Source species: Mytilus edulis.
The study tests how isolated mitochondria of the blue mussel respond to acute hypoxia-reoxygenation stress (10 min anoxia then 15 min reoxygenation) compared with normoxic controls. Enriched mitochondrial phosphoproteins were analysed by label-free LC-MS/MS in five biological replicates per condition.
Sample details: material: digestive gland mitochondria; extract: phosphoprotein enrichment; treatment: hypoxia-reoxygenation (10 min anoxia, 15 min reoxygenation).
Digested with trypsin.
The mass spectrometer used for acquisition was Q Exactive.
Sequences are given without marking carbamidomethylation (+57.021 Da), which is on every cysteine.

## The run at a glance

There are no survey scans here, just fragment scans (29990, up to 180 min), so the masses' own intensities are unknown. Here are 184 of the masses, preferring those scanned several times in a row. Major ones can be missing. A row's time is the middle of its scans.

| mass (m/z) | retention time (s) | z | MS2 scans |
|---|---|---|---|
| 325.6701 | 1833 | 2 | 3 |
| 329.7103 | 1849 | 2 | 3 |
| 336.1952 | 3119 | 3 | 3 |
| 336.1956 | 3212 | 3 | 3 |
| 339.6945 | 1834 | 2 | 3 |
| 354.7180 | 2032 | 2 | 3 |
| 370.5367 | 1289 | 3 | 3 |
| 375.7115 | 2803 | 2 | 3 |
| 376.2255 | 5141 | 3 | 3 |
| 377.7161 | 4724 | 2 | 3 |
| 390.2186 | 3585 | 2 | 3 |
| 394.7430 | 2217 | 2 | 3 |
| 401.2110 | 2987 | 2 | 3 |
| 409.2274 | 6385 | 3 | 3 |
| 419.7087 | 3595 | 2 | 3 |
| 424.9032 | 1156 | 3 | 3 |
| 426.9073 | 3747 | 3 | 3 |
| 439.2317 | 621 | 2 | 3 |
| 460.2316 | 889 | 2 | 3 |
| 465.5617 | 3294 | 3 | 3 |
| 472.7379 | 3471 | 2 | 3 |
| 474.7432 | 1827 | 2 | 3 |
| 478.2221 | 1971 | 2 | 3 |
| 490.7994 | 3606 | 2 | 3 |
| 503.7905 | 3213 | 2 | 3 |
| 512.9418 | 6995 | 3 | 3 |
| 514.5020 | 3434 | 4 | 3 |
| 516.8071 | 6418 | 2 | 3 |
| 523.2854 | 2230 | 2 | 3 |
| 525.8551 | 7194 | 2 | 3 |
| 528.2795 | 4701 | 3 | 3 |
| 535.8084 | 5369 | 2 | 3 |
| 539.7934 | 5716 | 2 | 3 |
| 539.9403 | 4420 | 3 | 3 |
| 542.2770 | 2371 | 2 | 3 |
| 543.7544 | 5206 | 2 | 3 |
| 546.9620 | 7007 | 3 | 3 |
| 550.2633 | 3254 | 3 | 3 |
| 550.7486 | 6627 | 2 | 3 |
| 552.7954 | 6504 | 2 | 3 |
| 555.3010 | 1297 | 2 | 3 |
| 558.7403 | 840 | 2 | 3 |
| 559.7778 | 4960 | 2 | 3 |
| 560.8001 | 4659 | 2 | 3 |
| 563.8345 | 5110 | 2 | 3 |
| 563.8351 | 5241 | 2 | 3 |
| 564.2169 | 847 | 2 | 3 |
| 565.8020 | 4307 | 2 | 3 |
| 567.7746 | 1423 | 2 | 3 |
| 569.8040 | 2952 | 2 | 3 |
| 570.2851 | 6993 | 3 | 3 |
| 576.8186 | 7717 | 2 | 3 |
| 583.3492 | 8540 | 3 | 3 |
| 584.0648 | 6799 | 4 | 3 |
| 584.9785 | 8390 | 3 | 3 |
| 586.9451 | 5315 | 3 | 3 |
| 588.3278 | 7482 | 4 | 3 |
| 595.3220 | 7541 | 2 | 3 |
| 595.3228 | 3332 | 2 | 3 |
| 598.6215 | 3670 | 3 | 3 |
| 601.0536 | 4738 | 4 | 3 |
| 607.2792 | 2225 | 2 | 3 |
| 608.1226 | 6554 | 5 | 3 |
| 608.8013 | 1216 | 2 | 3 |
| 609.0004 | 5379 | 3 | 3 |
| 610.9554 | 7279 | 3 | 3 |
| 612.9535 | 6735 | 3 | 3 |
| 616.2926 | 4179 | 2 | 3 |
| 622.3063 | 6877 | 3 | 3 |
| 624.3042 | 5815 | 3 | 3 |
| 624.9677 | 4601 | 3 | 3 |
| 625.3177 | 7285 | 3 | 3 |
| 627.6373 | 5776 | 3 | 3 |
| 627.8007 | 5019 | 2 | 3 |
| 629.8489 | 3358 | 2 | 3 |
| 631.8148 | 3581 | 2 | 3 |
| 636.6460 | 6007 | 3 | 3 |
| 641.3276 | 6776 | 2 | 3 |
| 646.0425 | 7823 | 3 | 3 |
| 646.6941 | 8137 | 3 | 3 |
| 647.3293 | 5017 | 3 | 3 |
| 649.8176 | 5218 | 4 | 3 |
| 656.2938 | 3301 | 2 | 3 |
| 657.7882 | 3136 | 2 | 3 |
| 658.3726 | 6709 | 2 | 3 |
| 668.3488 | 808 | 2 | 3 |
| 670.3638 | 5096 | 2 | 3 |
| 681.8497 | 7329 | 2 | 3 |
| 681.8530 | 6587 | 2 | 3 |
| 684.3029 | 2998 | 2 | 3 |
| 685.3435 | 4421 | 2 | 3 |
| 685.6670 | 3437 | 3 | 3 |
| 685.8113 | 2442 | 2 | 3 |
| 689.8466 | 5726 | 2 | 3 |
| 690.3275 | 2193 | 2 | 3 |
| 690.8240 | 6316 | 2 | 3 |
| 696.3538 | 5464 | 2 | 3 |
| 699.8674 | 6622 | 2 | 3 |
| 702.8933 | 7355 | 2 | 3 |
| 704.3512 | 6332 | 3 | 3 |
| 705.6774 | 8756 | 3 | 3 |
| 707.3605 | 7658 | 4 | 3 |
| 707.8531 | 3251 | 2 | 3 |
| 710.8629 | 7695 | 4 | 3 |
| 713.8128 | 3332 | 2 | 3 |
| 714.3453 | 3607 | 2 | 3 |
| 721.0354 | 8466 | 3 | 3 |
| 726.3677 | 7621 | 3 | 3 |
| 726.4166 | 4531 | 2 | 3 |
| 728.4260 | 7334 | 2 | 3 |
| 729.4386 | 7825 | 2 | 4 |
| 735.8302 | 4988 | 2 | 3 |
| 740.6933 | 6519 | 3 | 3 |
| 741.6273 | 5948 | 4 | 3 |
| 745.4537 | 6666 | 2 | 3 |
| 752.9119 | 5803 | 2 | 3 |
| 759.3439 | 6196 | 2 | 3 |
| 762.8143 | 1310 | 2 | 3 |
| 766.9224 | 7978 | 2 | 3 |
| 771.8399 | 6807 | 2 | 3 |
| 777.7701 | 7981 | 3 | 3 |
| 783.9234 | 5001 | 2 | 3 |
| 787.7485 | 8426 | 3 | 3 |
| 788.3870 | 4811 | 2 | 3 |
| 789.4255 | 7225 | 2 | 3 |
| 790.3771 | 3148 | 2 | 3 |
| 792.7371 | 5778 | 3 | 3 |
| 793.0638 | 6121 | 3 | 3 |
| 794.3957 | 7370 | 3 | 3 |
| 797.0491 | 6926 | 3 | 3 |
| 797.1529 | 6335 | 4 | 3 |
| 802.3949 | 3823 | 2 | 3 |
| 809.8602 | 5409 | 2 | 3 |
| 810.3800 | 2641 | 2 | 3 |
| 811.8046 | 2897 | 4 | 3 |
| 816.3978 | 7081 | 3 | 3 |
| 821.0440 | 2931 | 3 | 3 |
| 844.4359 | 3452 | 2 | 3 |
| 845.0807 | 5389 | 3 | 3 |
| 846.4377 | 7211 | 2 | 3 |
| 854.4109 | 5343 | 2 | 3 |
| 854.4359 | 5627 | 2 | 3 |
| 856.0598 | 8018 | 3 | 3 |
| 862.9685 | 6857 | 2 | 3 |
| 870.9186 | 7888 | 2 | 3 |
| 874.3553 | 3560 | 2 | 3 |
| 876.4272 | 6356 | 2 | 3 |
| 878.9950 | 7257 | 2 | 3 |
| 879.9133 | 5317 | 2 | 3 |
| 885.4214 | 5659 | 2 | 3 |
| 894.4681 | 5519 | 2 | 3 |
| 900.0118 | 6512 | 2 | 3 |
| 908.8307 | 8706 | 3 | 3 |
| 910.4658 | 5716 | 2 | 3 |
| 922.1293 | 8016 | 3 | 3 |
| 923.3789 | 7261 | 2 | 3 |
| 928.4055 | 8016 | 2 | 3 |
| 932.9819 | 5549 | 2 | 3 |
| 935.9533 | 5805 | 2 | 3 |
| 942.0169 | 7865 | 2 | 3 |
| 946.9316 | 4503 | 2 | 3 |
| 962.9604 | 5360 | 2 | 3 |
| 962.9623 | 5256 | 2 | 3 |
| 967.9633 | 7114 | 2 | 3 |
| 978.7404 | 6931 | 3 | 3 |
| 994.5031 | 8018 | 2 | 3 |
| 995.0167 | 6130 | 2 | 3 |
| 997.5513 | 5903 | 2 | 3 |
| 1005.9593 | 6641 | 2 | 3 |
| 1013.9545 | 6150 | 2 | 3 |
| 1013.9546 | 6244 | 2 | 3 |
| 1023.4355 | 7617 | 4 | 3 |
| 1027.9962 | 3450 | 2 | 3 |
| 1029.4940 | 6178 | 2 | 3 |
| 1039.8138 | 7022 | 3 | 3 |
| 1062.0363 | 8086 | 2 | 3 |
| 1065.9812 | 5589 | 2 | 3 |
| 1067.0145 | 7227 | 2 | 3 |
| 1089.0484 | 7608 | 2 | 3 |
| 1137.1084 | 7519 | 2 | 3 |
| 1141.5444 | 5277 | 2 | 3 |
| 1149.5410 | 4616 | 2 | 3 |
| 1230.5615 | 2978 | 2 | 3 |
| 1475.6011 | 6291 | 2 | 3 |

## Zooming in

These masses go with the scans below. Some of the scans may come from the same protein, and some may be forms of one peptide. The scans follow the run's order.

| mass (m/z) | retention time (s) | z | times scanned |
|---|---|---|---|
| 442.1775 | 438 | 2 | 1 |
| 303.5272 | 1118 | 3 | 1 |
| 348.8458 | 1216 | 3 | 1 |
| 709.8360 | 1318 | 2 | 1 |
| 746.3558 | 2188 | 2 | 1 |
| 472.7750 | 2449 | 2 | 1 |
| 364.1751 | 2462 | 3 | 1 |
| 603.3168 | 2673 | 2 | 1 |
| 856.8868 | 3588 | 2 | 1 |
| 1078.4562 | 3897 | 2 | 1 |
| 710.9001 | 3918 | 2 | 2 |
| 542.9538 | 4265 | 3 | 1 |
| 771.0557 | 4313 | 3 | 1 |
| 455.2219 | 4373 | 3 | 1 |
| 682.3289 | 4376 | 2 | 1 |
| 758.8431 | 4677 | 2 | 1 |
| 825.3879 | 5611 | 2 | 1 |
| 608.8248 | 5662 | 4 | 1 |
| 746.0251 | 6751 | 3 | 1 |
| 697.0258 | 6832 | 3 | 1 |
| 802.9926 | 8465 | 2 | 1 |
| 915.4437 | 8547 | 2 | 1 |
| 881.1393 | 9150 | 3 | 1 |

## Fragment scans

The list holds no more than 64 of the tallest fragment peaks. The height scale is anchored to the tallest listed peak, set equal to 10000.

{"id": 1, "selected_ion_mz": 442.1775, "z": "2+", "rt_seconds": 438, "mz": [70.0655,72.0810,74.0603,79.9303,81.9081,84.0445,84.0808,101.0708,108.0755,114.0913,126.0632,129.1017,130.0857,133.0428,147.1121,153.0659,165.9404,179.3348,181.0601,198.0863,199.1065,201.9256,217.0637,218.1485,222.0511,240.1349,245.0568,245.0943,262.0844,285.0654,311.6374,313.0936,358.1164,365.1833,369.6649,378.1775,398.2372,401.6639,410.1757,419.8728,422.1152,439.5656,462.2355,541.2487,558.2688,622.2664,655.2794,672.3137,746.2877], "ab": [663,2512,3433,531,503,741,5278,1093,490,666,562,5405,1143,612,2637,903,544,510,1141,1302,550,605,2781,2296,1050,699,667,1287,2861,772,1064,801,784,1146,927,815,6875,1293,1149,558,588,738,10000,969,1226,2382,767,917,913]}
Identified fragments:
147.11  y1+ +K
218.15  y2+ +A
365.18  y3+ +M[Oxidation]
462.24  y4+ +P
622.27  y5+ +C
311.64  y5++
262.08  b2+ +M[Oxidation]N
422.12  b3+ +C
129.10  y1-H2O+
130.09  y1-NH3+
398.24  y4-CH4SO+
558.27  y5-CH4SO+
672.31  y6-CH4SO+
198.09  b2-CH4SO+
245.06  b2-NH3+
358.12  b3-CH4SO+
410.18  parent-CH4SO++
70.07  Imm-P
84.08  Imm-K-NH3
133.04  Imm-C(cam)
Shortlist:
1. M[Oxidation]NCPM[Oxidation]AK | 99%
Source protein: SAM domain-containing protein (MEDL_4681, A0A8S3PYR3)

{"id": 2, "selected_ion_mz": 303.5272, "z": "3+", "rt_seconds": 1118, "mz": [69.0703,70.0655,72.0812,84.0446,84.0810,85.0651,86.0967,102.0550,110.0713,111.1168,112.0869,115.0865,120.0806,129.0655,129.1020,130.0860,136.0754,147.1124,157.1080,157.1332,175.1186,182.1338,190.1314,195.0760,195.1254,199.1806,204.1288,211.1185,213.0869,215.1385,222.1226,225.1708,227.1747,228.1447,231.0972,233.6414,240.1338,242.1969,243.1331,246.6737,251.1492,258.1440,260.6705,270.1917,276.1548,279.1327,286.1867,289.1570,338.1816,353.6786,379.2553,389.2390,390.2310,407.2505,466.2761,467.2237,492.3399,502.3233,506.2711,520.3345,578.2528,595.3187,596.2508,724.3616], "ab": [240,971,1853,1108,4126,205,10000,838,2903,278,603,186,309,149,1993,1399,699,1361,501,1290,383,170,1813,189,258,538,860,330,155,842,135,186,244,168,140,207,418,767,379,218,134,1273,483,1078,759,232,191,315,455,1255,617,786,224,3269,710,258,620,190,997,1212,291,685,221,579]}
Identified fragments:
147.11  y1+ +K
276.15  y2+ +E
389.24  y3+ +I
195.13  y3++
502.32  y4+ +I
270.19  b2+ +IR
407.25  b3+ +H
204.13  b3++
520.33  b4+ +I
260.67  b4++
129.10  y1-H2O+
130.09  y1-NH3+
258.14  y2-H2O+
242.20  a2+
379.26  a3+
492.34  a4+
199.18  int II-CO
215.14  int IE-CO
227.17  int II
243.13  int IE
251.15  int HI
84.04  Imm-E-H2O
84.08  Imm-K-NH3
86.10  Imm-L/I
102.06  Imm-E
110.07  Imm-H
112.09  Imm-R-NH3
Shortlist:
1. IRHIIEK | 90%
Source protein: ABC-type glutathione-S-conjugate transporter (MEDL_58166, A0A8S3UJ88)

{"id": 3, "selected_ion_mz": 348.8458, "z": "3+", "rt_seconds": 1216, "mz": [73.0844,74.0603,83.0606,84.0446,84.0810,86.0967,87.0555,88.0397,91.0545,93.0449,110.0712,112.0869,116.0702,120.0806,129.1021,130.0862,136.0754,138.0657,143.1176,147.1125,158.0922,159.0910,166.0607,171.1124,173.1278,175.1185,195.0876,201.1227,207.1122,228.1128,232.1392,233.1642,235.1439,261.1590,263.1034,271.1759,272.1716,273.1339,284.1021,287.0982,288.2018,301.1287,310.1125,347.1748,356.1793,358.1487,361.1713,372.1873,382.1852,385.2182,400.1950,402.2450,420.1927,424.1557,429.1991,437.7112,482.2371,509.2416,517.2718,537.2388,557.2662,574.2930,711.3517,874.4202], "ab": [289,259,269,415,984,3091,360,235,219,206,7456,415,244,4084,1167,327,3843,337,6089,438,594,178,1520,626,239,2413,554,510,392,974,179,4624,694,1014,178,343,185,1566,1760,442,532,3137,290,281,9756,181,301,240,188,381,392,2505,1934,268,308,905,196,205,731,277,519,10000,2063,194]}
Identified fragments:
175.12  y1+ +R
288.20  y2+ +L
402.25  y3+ +N
517.27  y4+ +D
574.29  y5+ +G
711.35  y6+ +H
356.18  y6++
874.42  y7+ +Y
437.71  y7++
171.11  b2+ +AV
158.09  y1-NH3+
271.18  y2-NH3+
385.22  y3-NH3+
557.27  y5-NH3+
347.17  y6-H2O++
429.20  y7-NH3++
143.12  a2+
195.09  int HG
273.13  int YH-CO
287.10  int GDN
301.13  int YH
310.11  int HGD
358.15  int YHG
400.20  int VYH
424.16  int HGDN
86.10  Imm-L/I
87.06  Imm-N
88.04  Imm-D
110.07  Imm-H
112.09  Imm-R-NH3
136.08  Imm-Y
Shortlist:
1. AVYHGDNLR | 99%
Source protein: QCR2 (MEDL_49481, A0A8S3U2W9)

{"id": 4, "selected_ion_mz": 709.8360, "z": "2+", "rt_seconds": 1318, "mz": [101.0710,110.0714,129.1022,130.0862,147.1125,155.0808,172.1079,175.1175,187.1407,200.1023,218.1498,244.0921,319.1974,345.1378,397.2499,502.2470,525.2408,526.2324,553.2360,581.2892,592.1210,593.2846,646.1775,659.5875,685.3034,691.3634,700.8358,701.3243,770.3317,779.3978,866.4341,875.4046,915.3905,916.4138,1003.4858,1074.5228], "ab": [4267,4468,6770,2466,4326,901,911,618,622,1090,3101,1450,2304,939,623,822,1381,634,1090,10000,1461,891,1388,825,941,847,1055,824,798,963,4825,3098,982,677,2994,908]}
Identified fragments:
147.11  y1+ +K
218.15  y2+ +A
319.20  y3+ +T
779.40  y7+
866.43  y8+ +S
1003.49  y9+ +H
502.25  y9++
1074.52  y10+ +A
345.14  b3+ +TDQ
553.24  b5+ +AH
915.39  b8+ +SFQ
129.10  y1-H2O+
130.09  y1-NH3+
593.28  y11-NH3++
525.24  a5+
700.84  parent-H2O++
701.32  parent-NH3++
172.11  int QA-CO
200.10  int QA
244.09  int DQ
101.07  Imm-Q
110.07  Imm-H
Shortlist:
1. TDQAHSFQNATAK | 99%
Source protein: PTBP1 (MEDL_2466, A0A8S3PSA8)

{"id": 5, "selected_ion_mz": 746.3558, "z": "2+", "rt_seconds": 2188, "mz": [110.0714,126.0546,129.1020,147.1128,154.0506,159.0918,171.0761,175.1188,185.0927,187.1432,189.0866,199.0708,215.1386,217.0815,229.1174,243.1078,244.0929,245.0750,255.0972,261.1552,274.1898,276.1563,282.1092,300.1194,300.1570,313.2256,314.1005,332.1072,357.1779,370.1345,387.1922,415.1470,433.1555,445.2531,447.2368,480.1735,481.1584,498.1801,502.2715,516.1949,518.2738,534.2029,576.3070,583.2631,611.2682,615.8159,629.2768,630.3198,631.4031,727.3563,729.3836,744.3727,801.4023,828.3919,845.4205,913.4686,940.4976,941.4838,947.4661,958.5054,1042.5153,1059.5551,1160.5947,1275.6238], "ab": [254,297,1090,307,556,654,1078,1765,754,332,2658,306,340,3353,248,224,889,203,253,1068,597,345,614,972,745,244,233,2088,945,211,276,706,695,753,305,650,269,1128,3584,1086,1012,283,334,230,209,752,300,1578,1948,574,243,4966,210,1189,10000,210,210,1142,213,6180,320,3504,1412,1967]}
Identified fragments:
175.12  y1+ +R
274.19  y2+ +V
445.25  y4+ +GN
502.27  y5+ +G
744.37  y7+ +NQ
845.42  y8+ +T
958.51  y9+ +L
1059.56  y10+ +T
1160.59  y11+ +T
1275.62  y12+ +D
217.08  b2+ +SE
332.11  b3+ +D
433.16  b4+ +T
534.20  b5+ +T
828.39  y8-NH3+
940.50  y9-H2O+
941.48  y9-NH3+
1042.52  y10-NH3+
199.07  b2-H2O+
314.10  b3-H2O+
415.15  b4-H2O+
516.19  b5-H2O+
629.28  b6-H2O+
189.09  a2+
187.14  int TL-CO
215.14  int TL
243.11  int NQ
245.08  int ED
Shortlist:
1. SEDTTLTNQGGNVR | 99%
Source protein: PIP5K (MEDL_25884, A0A8S3RTT8)

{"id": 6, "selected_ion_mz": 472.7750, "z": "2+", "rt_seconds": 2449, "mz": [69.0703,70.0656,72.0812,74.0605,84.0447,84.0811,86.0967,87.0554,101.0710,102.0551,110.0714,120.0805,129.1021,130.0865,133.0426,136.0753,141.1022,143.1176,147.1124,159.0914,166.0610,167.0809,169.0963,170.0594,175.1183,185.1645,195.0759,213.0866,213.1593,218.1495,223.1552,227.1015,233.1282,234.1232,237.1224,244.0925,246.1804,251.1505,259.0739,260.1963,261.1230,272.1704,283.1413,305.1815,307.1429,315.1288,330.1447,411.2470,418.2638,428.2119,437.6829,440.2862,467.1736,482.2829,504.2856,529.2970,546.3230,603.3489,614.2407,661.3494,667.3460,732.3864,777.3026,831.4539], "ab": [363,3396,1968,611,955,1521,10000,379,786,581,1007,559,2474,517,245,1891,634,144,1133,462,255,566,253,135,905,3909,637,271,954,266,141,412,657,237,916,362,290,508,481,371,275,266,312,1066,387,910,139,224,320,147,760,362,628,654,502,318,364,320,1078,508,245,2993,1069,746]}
Identified fragments:
147.11  y1+ +K
218.15  y2+ +A
305.18  y3+ +S
418.26  y4+ +L
546.32  y5+ +Q
661.35  y6+ +D
732.39  y7+ +A
831.45  y8+ +V
213.16  b2+ +IV
129.10  y1-H2O+
130.09  y1-NH3+
529.30  y5-NH3+
185.16  a2+
244.09  int DQ
315.13  int ADQ
428.21  int ADQL
72.08  Imm-V
84.04  Imm-Q-NH3
84.08  Imm-K-NH3
86.10  Imm-L/I
101.07  Imm-Q
Shortlist:
1. IVADQLSAK | 99%
Source protein: IST1 homolog (MEDL_60400, A0A8S3USD8)

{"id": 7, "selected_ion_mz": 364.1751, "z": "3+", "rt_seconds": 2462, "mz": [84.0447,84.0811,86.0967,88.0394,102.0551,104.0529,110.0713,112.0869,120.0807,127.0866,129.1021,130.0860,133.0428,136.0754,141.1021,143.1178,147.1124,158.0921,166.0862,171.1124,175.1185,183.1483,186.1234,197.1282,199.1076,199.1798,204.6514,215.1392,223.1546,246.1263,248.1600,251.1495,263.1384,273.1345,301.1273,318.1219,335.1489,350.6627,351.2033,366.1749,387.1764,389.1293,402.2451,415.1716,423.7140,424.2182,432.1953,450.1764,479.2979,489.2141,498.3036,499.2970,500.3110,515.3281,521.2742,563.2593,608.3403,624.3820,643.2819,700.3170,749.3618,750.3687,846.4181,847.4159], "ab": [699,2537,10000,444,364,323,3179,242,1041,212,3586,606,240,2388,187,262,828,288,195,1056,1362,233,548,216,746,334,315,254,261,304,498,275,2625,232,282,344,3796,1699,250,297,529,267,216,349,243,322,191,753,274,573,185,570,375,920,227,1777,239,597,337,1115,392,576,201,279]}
Identified fragments:
175.12  y1+ +R
335.15  y2+ +C
450.18  y3+ +D
563.26  y4+ +L
700.32  y5+ +H
350.66  y5++
432.20  y6++ +Y
489.21  y8++ +GG
171.11  b2+ +LG
158.09  y1-NH3+
318.12  y2-NH3+
143.12  a2+
223.15  int HL-CO
251.15  int HL
273.13  int YH-CO
301.13  int YH
366.17  int HLD
415.17  int GGYH
86.10  Imm-L/I
88.04  Imm-D
110.07  Imm-H
112.09  Imm-R-NH3
133.04  Imm-C(cam)
136.08  Imm-Y
Shortlist:
1. LGGYHLDCR | 99%
Source protein: Guanylate cyclase (MEDL_20073, A0A8S3RGD5)

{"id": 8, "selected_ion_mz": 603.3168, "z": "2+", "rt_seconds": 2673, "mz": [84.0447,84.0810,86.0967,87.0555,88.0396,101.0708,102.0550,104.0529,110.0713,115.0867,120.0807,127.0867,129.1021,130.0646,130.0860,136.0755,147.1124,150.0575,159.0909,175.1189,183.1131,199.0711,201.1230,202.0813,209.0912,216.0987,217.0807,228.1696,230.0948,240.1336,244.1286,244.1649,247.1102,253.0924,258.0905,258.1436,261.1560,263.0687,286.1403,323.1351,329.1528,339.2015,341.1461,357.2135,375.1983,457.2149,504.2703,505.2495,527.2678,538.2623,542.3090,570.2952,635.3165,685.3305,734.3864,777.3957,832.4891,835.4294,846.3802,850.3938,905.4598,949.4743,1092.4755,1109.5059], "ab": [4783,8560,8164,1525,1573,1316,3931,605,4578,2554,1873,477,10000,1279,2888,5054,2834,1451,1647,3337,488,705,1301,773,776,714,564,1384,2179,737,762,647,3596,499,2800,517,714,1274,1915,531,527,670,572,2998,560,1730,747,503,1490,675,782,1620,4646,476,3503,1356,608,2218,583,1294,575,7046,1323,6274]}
Identified fragments: -
Shortlist: unidentified

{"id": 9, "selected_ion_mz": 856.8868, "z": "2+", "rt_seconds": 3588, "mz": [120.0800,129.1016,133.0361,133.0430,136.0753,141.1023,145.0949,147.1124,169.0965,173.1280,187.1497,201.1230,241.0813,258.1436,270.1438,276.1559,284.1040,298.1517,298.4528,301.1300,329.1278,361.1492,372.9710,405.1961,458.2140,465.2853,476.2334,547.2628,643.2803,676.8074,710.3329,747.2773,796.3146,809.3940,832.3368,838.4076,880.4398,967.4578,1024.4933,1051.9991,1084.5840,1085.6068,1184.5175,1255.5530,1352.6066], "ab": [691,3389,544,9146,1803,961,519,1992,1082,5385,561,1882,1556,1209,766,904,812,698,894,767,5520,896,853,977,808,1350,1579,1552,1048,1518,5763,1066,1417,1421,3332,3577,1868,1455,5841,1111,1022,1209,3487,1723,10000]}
Identified fragments:
147.11  y1+ +K
276.16  y2+ +E
405.20  y3+ +E
476.23  y4+ +A
547.26  y5+ +A
710.33  y6+ +Y
809.39  y7+ +V
880.44  y8+ +A
967.46  y9+ +S
1024.49  y10+ +G
1184.52  y11+ +C
1255.55  y12+ +A
1352.61  y13+ +P
676.81  y13++
201.12  b2+ +SI
361.15  b3+ +C
129.10  y1-H2O+
258.14  y2-H2O+
173.13  a2+
141.10  int PA-CO
169.10  int PA
329.13  int CPA
133.04  Imm-C(cam)
136.08  Imm-Y
Shortlist:
1. SICPACGSAVYAAEEK | 99%
Source protein: LIM protein (LIM, Q2XT33)

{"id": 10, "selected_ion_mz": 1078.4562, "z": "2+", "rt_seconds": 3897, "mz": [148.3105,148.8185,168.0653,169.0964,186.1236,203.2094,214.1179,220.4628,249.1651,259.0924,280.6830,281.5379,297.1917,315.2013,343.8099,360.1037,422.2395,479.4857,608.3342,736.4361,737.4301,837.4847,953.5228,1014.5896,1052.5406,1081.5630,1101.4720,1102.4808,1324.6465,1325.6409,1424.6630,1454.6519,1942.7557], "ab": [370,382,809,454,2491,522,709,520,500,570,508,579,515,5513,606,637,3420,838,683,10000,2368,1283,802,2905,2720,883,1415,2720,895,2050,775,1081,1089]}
Identified fragments:
315.20  y3+ +PAK
736.44  y8+
837.48  y9+ +T
1081.56  y11+ +ED
1325.64  y13+ +ED
1454.65  y14+ +E
214.12  b2+ +NV
297.19  y3-H2O+
186.12  a2+
169.10  int PA
259.09  int EE
360.10  int DDE
422.24  int PPGGI
Shortlist:
1. NVDDEEEEDEDTPPGGIPAK | 90%
Source protein: PIP5K (MEDL_25884, A0A8S3RTT8)

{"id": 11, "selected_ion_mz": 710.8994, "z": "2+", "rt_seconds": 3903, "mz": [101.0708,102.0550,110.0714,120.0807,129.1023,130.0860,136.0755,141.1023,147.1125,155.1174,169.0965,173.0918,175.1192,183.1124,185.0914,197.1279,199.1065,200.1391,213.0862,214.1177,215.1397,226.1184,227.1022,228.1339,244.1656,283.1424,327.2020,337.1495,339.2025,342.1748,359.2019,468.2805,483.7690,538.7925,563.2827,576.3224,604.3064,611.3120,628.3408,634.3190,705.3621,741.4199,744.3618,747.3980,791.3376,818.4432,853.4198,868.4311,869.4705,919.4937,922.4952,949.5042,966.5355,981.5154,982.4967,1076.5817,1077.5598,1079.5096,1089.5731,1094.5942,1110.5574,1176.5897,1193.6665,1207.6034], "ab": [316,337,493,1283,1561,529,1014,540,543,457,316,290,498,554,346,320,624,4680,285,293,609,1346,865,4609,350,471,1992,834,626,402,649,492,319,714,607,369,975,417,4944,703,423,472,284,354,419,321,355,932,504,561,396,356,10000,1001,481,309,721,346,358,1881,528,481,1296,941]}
Identified fragments:
175.12  y1+ +R
359.20  y3+ +PS
628.34  y6+ +PAT
741.42  y7+ +I
869.47  y8+ +Q
966.54  y9+ +P
483.77  y9++
1094.59  y10+ +Q
1193.67  y11+ +V
228.13  b2+ +NI
327.20  b3+ +V
342.17  y3-NH3+
611.31  y6-NH3+
949.50  y9-NH3+
1076.58  y10-H2O+
1077.56  y10-NH3+
538.79  y10-H2O++
200.14  a2+
141.10  int PA-CO
169.10  int PA
173.09  int AT
185.09  int PS
199.11  int TP
226.12  int QP
339.20  int PQI
101.07  Imm-Q
Shortlist:
1. NIVQPQIPATPSR | 99%
Source protein: SAM domain-containing protein (MEDL_4681, A0A8S3PYR3)

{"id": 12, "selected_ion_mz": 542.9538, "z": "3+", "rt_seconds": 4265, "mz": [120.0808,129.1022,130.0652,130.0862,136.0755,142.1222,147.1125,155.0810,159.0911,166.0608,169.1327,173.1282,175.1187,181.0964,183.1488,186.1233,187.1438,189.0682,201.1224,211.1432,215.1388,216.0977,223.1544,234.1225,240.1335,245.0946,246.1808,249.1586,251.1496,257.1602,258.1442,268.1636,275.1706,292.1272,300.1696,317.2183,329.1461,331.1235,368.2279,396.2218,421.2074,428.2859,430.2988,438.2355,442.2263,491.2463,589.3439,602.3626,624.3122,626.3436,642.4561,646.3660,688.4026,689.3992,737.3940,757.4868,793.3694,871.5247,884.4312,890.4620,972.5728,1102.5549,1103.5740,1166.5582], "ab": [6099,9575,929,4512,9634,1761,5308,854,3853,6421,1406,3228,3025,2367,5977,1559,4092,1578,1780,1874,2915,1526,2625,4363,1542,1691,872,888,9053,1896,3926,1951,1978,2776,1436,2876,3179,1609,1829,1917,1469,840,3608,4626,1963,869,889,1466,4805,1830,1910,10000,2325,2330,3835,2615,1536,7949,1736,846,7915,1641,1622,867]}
Identified fragments:
147.11  y1+ +K
275.17  y2+ +Q
438.24  y3+ +Y
624.31  y4+ +W
737.39  y5+ +I
884.43  y6+ +M[Oxidation]
491.25  y7++ +P
1166.56  y10+ +GAG
251.15  b2+ +IH
589.34  b6+
646.37  b7+ +G
129.10  y1-H2O+
130.09  y1-NH3+
257.16  y2-H2O+
258.14  y2-NH3+
421.21  y3-NH3+
223.15  a2+
268.16  int PIG
396.22  int PIGAG
136.08  Imm-Y
159.09  Imm-W
Shortlist:
1. IHPIGAGPM[Oxidation]IWYQK | 99%
Source protein: chitin synthase (MEDL_55860, A0A8S3UN33)

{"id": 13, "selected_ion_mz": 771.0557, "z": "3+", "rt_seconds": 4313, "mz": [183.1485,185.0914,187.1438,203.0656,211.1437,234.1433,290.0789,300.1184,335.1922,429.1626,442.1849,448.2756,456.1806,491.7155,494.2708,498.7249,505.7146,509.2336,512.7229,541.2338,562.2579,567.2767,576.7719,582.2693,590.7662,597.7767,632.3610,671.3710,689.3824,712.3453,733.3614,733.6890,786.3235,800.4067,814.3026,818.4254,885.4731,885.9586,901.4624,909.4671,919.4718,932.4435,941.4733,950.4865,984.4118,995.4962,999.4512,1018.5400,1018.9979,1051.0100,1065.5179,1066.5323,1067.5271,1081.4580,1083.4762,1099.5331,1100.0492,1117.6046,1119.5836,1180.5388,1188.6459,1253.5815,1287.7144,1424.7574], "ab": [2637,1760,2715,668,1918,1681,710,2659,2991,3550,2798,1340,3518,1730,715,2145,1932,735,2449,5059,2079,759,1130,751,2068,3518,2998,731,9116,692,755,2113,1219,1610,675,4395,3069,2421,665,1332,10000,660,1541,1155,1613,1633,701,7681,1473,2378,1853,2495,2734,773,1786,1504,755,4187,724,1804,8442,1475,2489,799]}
Identified fragments:
234.14  y2+ +SK
335.19  y3+ +T
448.28  y4+ +L
632.36  y6+ +PS
689.38  y7+ +G
818.43  y8+ +E
919.47  y9+ +T
1018.54  y10+ +V
1117.60  y11+ +V
1188.65  y12+ +A
1287.71  y13+ +V
1051.01  y20++
1099.53  y21++ +P
733.36  y21+++
211.14  b2+ +LP
512.72  b9++
562.26  b10++ +V
597.78  b11++ +A
932.44  b18++
671.37  y7-H2O+
800.41  y8-H2O+
901.46  y9-H2O+
941.47  y18-NH3++
183.15  a2+
185.09  int PS
203.07  int SD
300.12  int PSD
429.16  int PSDE
582.27  int PM[Oxidation]THV
Shortlist:
1. LPSDEPM[Oxidation]THVAVVTEGPSLTSK | 99%
Source protein: QCR2 (MEDL_49481, A0A8S3U2W9)

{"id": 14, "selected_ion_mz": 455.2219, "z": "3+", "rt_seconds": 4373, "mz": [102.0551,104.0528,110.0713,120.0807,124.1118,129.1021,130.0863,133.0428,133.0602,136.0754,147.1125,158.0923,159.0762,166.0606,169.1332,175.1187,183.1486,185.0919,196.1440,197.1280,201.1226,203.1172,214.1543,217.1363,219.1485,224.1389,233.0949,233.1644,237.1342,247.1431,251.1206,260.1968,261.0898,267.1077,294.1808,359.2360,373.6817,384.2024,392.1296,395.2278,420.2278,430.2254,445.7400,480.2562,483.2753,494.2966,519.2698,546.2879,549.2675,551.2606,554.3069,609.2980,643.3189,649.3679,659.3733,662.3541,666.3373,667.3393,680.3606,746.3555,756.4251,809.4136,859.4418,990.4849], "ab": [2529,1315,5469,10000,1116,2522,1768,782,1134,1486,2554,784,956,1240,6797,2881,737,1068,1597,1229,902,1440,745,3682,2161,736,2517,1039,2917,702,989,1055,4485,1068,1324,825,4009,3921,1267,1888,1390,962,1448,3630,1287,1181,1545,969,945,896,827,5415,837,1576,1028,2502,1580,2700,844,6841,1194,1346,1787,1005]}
Identified fragments:
175.12  y1+ +R
480.26  y4+ +AAY
609.30  y5+ +E
746.36  y6+ +H
373.68  y6++
859.44  y7+ +I
430.23  y7++
990.48  y8+ +M
158.09  y1-NH3+
551.26  y9-H2O++
217.14  a2+
392.13  int MEM
102.06  Imm-E
104.05  Imm-M
110.07  Imm-H
136.08  Imm-Y
Shortlist:
1. LMEMIHEAAYR | 99%
Source protein: QCR2 (MEDL_49481, A0A8S3U2W9)
Another precursor seems to contribute: VHFVAEGEVTFK/3 at m/z 454.91, with y1+ 147.11, b2+ 237.13, y2+ 294.18, b3+ 384.20, y3+ 395.23, y4+ 494.30, b5+ 554.31, y6+ 680.36

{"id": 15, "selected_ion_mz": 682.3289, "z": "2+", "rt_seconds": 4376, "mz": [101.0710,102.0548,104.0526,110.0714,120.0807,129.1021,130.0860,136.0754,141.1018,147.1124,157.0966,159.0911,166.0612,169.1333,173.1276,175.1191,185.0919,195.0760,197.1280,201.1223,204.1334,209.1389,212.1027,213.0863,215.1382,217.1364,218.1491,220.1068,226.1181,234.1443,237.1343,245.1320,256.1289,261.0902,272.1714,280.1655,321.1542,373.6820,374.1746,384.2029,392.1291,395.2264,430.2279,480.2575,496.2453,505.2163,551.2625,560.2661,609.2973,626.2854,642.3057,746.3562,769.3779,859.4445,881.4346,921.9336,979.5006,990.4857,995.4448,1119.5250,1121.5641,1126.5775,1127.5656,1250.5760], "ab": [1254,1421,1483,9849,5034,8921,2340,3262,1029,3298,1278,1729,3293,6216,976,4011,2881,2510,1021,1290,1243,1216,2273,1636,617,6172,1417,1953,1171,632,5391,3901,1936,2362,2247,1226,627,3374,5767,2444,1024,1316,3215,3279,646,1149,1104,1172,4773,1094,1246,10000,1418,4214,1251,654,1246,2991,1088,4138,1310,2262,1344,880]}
Same neutral mass as scan 14, at another charge and at about the same time. Shared peaks include that scan's y1+, y4+, y5+, y6+, y6++, y7+, y7++ and y8+.
Identified fragments:
175.12  y1+ +R
480.26  y4+ +AAY
609.30  y5+ +E
746.36  y6+ +H
373.68  y6++
859.44  y7+ +I
430.23  y7++
990.49  y8+ +M
1119.53  y9+ +E
560.27  y9++
1250.58  y10+ +M
245.13  b2+ +LM
374.17  b3+ +E
505.22  b4+ +M
321.15  y2-NH3+
551.26  y9-H2O++
217.14  a2+
261.09  int ME
392.13  int MEM
102.05  Imm-E
104.05  Imm-M
110.07  Imm-H
136.08  Imm-Y
Shortlist:
1. LMEMIHEAAYR | 99%
Source protein: QCR2 (MEDL_49481, A0A8S3U2W9)

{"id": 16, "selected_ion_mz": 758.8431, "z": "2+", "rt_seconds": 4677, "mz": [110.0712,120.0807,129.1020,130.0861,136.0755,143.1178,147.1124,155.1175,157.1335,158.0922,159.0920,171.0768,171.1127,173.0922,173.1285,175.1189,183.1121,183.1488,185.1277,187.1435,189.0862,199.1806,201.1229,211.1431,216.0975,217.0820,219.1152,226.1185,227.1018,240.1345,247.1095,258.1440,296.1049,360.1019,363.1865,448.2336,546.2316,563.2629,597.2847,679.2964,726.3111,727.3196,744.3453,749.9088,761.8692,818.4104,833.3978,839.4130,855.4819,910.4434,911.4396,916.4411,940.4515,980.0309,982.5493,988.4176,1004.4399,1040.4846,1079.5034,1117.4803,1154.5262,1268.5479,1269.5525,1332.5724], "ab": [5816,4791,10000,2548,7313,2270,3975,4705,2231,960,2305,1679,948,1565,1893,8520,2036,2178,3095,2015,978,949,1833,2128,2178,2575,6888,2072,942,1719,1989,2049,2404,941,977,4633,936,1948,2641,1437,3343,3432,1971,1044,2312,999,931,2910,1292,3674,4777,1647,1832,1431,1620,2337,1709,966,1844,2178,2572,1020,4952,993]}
Identified fragments:
147.11  y1+ +K
363.19  y3+ +SE
597.28  y5+ +SF
744.35  y6+ +F
988.42  y8+ +DE
1117.48  y9+ +E
1332.57  y11+ +TN
185.13  b2+ +IA
129.10  y1-H2O+
130.09  y1-NH3+
258.14  y2-H2O+
727.32  y6-NH3+
157.13  a2+
120.08  Imm-F
Shortlist:
1. IATNEDEFSFSEK | 99%
Source protein: Guanylate cyclase (MEDL_20073, A0A8S3RGD5)

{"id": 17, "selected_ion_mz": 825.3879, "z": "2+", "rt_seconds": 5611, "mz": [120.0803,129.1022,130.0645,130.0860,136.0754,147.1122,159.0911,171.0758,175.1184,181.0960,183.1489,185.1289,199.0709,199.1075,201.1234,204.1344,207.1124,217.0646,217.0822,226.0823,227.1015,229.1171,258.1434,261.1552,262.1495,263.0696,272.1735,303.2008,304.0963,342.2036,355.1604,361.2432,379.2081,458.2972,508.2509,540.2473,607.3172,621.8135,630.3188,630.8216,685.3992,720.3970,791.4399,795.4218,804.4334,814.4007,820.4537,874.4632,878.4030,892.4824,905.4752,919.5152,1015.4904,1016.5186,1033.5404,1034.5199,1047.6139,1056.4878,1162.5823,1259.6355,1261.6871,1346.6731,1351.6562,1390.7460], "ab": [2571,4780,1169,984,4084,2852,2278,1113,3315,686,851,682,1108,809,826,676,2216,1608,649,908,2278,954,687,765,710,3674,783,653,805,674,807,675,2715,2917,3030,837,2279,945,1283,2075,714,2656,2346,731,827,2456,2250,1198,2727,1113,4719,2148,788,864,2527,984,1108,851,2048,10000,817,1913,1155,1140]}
Identified fragments:
175.12  y1+ +R
379.21  y3+ +GF
508.25  y4+ +E
607.32  y5+ +V
720.40  y6+ +L
791.44  y7+ +A
905.48  y8+ +N
1033.54  y9+ +Q
1162.58  y10+ +E
1259.64  y11+ +P
630.32  y11++
1346.67  y12+ +S
304.10  b3+ +GDM
1016.52  y9-NH3+
621.81  y11-NH3++
342.20  int LVE
355.16  int PEQ
120.08  Imm-F
Shortlist:
1. GDMSPEQNALVEGFR | 90%
Source protein: non-specific serine/threonine protein kinase (MEDL_7452, A0A8S3QA46)

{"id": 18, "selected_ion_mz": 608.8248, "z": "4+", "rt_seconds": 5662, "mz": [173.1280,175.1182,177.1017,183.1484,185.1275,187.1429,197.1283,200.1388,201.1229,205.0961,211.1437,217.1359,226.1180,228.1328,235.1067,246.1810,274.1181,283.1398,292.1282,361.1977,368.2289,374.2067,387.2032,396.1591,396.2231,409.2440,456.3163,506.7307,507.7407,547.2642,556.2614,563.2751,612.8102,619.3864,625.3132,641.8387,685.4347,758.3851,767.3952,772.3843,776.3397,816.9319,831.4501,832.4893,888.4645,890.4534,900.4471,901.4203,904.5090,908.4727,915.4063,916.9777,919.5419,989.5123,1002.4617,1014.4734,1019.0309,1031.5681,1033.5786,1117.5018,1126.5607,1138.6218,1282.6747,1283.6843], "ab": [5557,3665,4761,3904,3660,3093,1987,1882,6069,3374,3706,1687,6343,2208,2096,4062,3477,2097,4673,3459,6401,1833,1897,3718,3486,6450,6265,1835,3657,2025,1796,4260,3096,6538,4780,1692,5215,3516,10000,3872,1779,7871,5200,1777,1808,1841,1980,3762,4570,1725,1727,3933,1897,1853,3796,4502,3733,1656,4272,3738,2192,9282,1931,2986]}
Identified fragments:
246.18  y2+ +VK
409.24  y3+ +Y
619.39  y5+ +PI
904.51  y8+ +GDL
1138.62  y10+ +PH
1282.67  y12+ +GS
641.84  y12++
767.40  y15++ +GGH
816.93  y16++ +V
916.98  y18++ +SI
1019.03  y20++ +GF
226.12  b3+ +GPA
283.14  b4+ +G
396.22  b5+ +L
758.39  y15-H2O++
908.47  y18-NH3++
368.23  a5+
228.13  int GLG
274.12  int GFS-H2O
292.13  int GFS
374.21  int PIY
1283.68  y12+ 13C
Shortlist:
1. GPAGLGFSIVGGHGSPHGDLPIYVK | 99%
Source protein: MPDZ (MEDL_60742, A0A8S3UTV9)

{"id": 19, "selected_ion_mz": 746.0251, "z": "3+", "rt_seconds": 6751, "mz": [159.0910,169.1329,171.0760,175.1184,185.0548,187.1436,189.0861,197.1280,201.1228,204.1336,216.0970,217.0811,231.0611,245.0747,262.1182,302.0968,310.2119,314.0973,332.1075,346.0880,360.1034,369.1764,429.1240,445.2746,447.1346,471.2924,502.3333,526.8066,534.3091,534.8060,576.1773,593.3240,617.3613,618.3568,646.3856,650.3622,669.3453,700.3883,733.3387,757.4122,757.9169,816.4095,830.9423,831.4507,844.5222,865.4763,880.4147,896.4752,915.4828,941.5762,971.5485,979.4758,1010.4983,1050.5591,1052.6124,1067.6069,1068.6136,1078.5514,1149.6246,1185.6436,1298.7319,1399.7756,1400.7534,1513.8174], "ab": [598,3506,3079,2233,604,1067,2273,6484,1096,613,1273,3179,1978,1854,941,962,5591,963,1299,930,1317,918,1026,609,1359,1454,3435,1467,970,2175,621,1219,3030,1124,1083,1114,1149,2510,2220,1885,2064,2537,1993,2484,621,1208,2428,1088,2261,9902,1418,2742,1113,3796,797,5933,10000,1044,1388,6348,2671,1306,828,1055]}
Identified fragments:
175.12  y1+ +R
502.33  y4+ +TIL
617.36  y5+ +D
844.52  y7+ +VK
941.58  y8+ +P
471.29  y8++
1185.64  y10+ +DE
593.32  y10++
1298.73  y11+ +L
1399.78  y12+ +T
700.39  y12++
1513.82  y13+ +N
757.41  y13++
830.94  y14++ +F
1010.50  y17++ +DDE
217.08  b2+ +TD
332.11  b3+ +D
447.13  b4+ +D
576.18  b5+ +E
1052.61  y9-H2O+
526.81  y9-H2O++
314.10  b3-H2O+
429.12  b4-H2O+
189.09  a2+
346.09  int DDD
360.10  int DDE
757.92  y13++ 13C
831.45  y14++ 13C
Shortlist:
1. TDDDEFNTLDEPVKDTILR | 99%
Source protein: Protein YIPF (MEDL_39269, A0A8S3SXK8)

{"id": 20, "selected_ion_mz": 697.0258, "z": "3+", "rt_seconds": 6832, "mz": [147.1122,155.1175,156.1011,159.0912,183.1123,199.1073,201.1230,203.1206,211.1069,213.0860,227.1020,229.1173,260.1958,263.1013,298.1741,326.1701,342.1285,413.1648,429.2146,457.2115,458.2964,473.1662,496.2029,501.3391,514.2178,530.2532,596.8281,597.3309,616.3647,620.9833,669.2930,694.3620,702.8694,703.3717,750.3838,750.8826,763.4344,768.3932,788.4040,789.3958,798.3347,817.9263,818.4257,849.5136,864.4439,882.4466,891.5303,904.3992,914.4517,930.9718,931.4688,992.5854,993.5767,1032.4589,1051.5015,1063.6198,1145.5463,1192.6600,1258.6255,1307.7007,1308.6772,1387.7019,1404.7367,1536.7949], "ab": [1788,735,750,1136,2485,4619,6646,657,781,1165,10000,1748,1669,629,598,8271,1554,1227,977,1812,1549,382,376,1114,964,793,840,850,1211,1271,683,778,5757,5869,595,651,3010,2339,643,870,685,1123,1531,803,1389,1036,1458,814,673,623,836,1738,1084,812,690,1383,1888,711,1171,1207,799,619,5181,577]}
Identified fragments: -
Shortlist: unassigned

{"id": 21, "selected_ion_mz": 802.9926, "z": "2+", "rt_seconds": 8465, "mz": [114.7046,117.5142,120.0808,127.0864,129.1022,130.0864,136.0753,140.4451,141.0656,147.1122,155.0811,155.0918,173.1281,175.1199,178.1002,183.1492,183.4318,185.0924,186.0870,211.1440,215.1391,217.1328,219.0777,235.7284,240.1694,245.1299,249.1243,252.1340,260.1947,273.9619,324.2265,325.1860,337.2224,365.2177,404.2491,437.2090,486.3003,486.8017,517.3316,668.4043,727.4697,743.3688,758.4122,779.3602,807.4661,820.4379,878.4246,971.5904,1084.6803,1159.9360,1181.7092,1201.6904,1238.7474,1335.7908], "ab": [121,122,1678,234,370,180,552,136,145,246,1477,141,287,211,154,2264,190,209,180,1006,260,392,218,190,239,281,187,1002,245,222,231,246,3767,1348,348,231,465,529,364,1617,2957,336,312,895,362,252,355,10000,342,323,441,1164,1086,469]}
Identified fragments:
147.11  y1+ +K
260.19  y2+ +I
404.25  y4+ +GS
517.33  y5+ +L
727.47  y7+ +PI
971.59  y9+ +PF
486.30  y9++
1084.68  y10+ +I
1238.75  y12+ +GP
1335.79  y13+ +P
668.40  y13++
129.10  y1-H2O+
130.09  y1-NH3+
127.09  int PG-CO
155.08  int PG
183.15  int PI-CO
211.14  int PI
217.13  int PF-CO
245.13  int PF
252.13  int PGP
324.23  int PIL
365.22  int PGPI
120.08  Imm-F
486.80  y9++ 13C
Shortlist:
1. LGVPGPIPFPILGSIK | 99%
Source protein: Cyp3A-like isoform 1 (Cyp3A1, B9X1A1)

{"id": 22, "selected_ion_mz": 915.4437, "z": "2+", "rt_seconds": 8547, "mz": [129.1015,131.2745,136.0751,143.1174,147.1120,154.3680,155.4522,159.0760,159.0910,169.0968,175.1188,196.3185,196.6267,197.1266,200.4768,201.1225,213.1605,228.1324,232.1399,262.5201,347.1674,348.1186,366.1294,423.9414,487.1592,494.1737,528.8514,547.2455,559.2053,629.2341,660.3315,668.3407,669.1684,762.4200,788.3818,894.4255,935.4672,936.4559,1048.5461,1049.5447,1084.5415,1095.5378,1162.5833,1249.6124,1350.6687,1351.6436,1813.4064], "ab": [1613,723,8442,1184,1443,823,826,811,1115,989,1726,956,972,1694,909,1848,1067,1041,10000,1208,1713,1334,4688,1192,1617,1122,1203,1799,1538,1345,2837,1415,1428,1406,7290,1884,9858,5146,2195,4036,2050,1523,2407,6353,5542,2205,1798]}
Identified fragments:
147.11  y1+ +K
935.47  y8+
1048.55  y9+ +I
1162.58  y10+ +N
894.43  b8+
129.10  y1-H2O+
788.38  y14-NH3++
1049.54  y9+ 13C
Shortlist:
1. VHEATENITQMEEGIK via the M+1 peak | 65%
2. something unlisted | 35%
Source protein: B box-type domain-containing protein (MEDL_62552, A0A8S3V2V5), if the peptide is right

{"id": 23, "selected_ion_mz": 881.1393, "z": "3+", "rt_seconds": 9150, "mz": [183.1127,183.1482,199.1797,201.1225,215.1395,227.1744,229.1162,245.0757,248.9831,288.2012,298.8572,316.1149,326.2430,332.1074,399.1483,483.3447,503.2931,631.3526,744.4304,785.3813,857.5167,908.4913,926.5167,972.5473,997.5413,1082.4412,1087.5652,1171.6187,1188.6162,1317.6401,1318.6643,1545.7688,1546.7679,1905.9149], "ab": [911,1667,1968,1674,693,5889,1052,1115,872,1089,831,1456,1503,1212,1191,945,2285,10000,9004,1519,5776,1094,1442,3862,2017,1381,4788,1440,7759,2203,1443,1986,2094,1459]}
Identified fragments:
288.20  y2+ +IR
503.29  y4+ +NT
631.35  y5+ +Q
744.43  y6+ +I
857.52  y7+ +L
972.55  y8+ +D
1087.57  y9+ +D
1188.62  y10+ +T
1317.64  y11+ +E
1545.77  y13+ +DL
227.17  b2+ +IL
326.24  b3+ +V
926.52  b9+
997.54  b10+ +A
908.49  b9-H2O+
199.18  a2+
201.12  int LD-CO
215.14  int TI
229.12  int LD
245.08  int DE
316.11  int DEA
332.11  int TDD
1546.77  y13+ 13C
Shortlist:
1. ILVLDEATAAVDLETDDLIQNTIR | 99%
Source protein: ABC-type glutathione-S-conjugate transporter (MEDL_58166, A0A8S3UJ88)

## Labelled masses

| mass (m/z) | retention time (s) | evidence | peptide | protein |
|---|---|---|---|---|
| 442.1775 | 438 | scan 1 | M[Oxidation]NCPM[Oxidation]AK | SAM domain-containing protein (A0A8S3PYR3) |
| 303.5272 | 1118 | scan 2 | IRHIIEK | ABC-type glutathione-S-conjugate transporter (A0A8S3UJ88) |
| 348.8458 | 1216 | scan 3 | AVYHGDNLR | QCR2 (A0A8S3U2W9) |
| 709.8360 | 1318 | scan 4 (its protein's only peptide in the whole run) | TDQAHSFQNATAK | PTBP1 (A0A8S3PSA8) (rests on one peptide) |
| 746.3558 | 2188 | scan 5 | SEDTTLTNQGGNVR | PIP5K (A0A8S3RTT8) |
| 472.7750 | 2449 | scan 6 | IVADQLSAK | IST1 homolog (A0A8S3USD8) |
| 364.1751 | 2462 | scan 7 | LGGYHLDCR | Guanylate cyclase (A0A8S3RGD5) |
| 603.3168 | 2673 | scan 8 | unlabelled | - |
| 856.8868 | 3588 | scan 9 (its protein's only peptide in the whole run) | SICPACGSAVYAAEEK | LIM (rests on one peptide) |
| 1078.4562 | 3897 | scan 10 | NVDDEEEEDEDTPPGGIPAK | PIP5K (A0A8S3RTT8) |
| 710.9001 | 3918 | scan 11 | NIVQPQIPATPSR | SAM domain-containing protein (A0A8S3PYR3) |
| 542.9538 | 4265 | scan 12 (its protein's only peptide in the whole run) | IHPIGAGPM[Oxidation]IWYQK | chitin synthase (A0A8S3UN33) (rests on one peptide) |
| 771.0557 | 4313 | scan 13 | LPSDEPM[Oxidation]THVAVVTEGPSLTSK | QCR2 (A0A8S3U2W9) |
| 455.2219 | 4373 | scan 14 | LMEMIHEAAYR | QCR2 (A0A8S3U2W9) |
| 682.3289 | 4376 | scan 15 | LMEMIHEAAYR | QCR2 (A0A8S3U2W9) |
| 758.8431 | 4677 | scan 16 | IATNEDEFSFSEK | Guanylate cyclase (A0A8S3RGD5) |
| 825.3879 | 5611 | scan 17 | GDMSPEQNALVEGFR | non-specific serine/threonine protein kinase (A0A8S3QA46) |
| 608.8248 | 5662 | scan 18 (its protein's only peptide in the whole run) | GPAGLGFSIVGGHGSPHGDLPIYVK | MPDZ (A0A8S3UTV9) (rests on one peptide) |
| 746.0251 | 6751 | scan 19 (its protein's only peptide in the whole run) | TDDDEFNTLDEPVKDTILR | Protein YIPF (A0A8S3SXK8) (rests on one peptide) |
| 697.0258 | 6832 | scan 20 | unlabelled | - |
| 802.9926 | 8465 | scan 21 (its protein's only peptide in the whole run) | LGVPGPIPFPILGSIK | Cyp3A1 (rests on one peptide) |
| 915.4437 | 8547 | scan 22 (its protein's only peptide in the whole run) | VHEATENITQMEEGIK via the M+1 peak (uncertain) | B box-type domain-containing protein (A0A8S3V2V5), if the peptide is right (rests on one peptide) |
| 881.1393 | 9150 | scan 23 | ILVLDEATAAVDLETDDLIQNTIR | ABC-type glutathione-S-conjugate transporter (A0A8S3UJ88) |

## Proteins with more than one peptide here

- Scans 1 and 11: 2 peptides of SAM domain-containing protein (MEDL_4681, A0A8S3PYR3). These scans cover residues 56-62 and 84-96 of its 441 residues.
- Scans 2 and 23: 2 peptides of ABC-type glutathione-S-conjugate transporter (MEDL_58166, A0A8S3UJ88). These scans cover residues 1401-1424 and 1545-1551 of its 1679 residues.
- Scans 3, 13, 14 and 15: 3 peptides of QCR2 (MEDL_49481, A0A8S3U2W9). These scans cover residues 176-186 and 249-279 of its 531 residues.
- Scans 5 and 10: 2 peptides of PIP5K (MEDL_25884, A0A8S3RTT8). These scans cover residues 402-421 and 699-712 of its 749 residues.
- Scans 7 and 16: 2 peptides of Guanylate cyclase (MEDL_20073, A0A8S3RGD5). These scans cover residues 521-533 and 1587-1595 of its 1636 residues.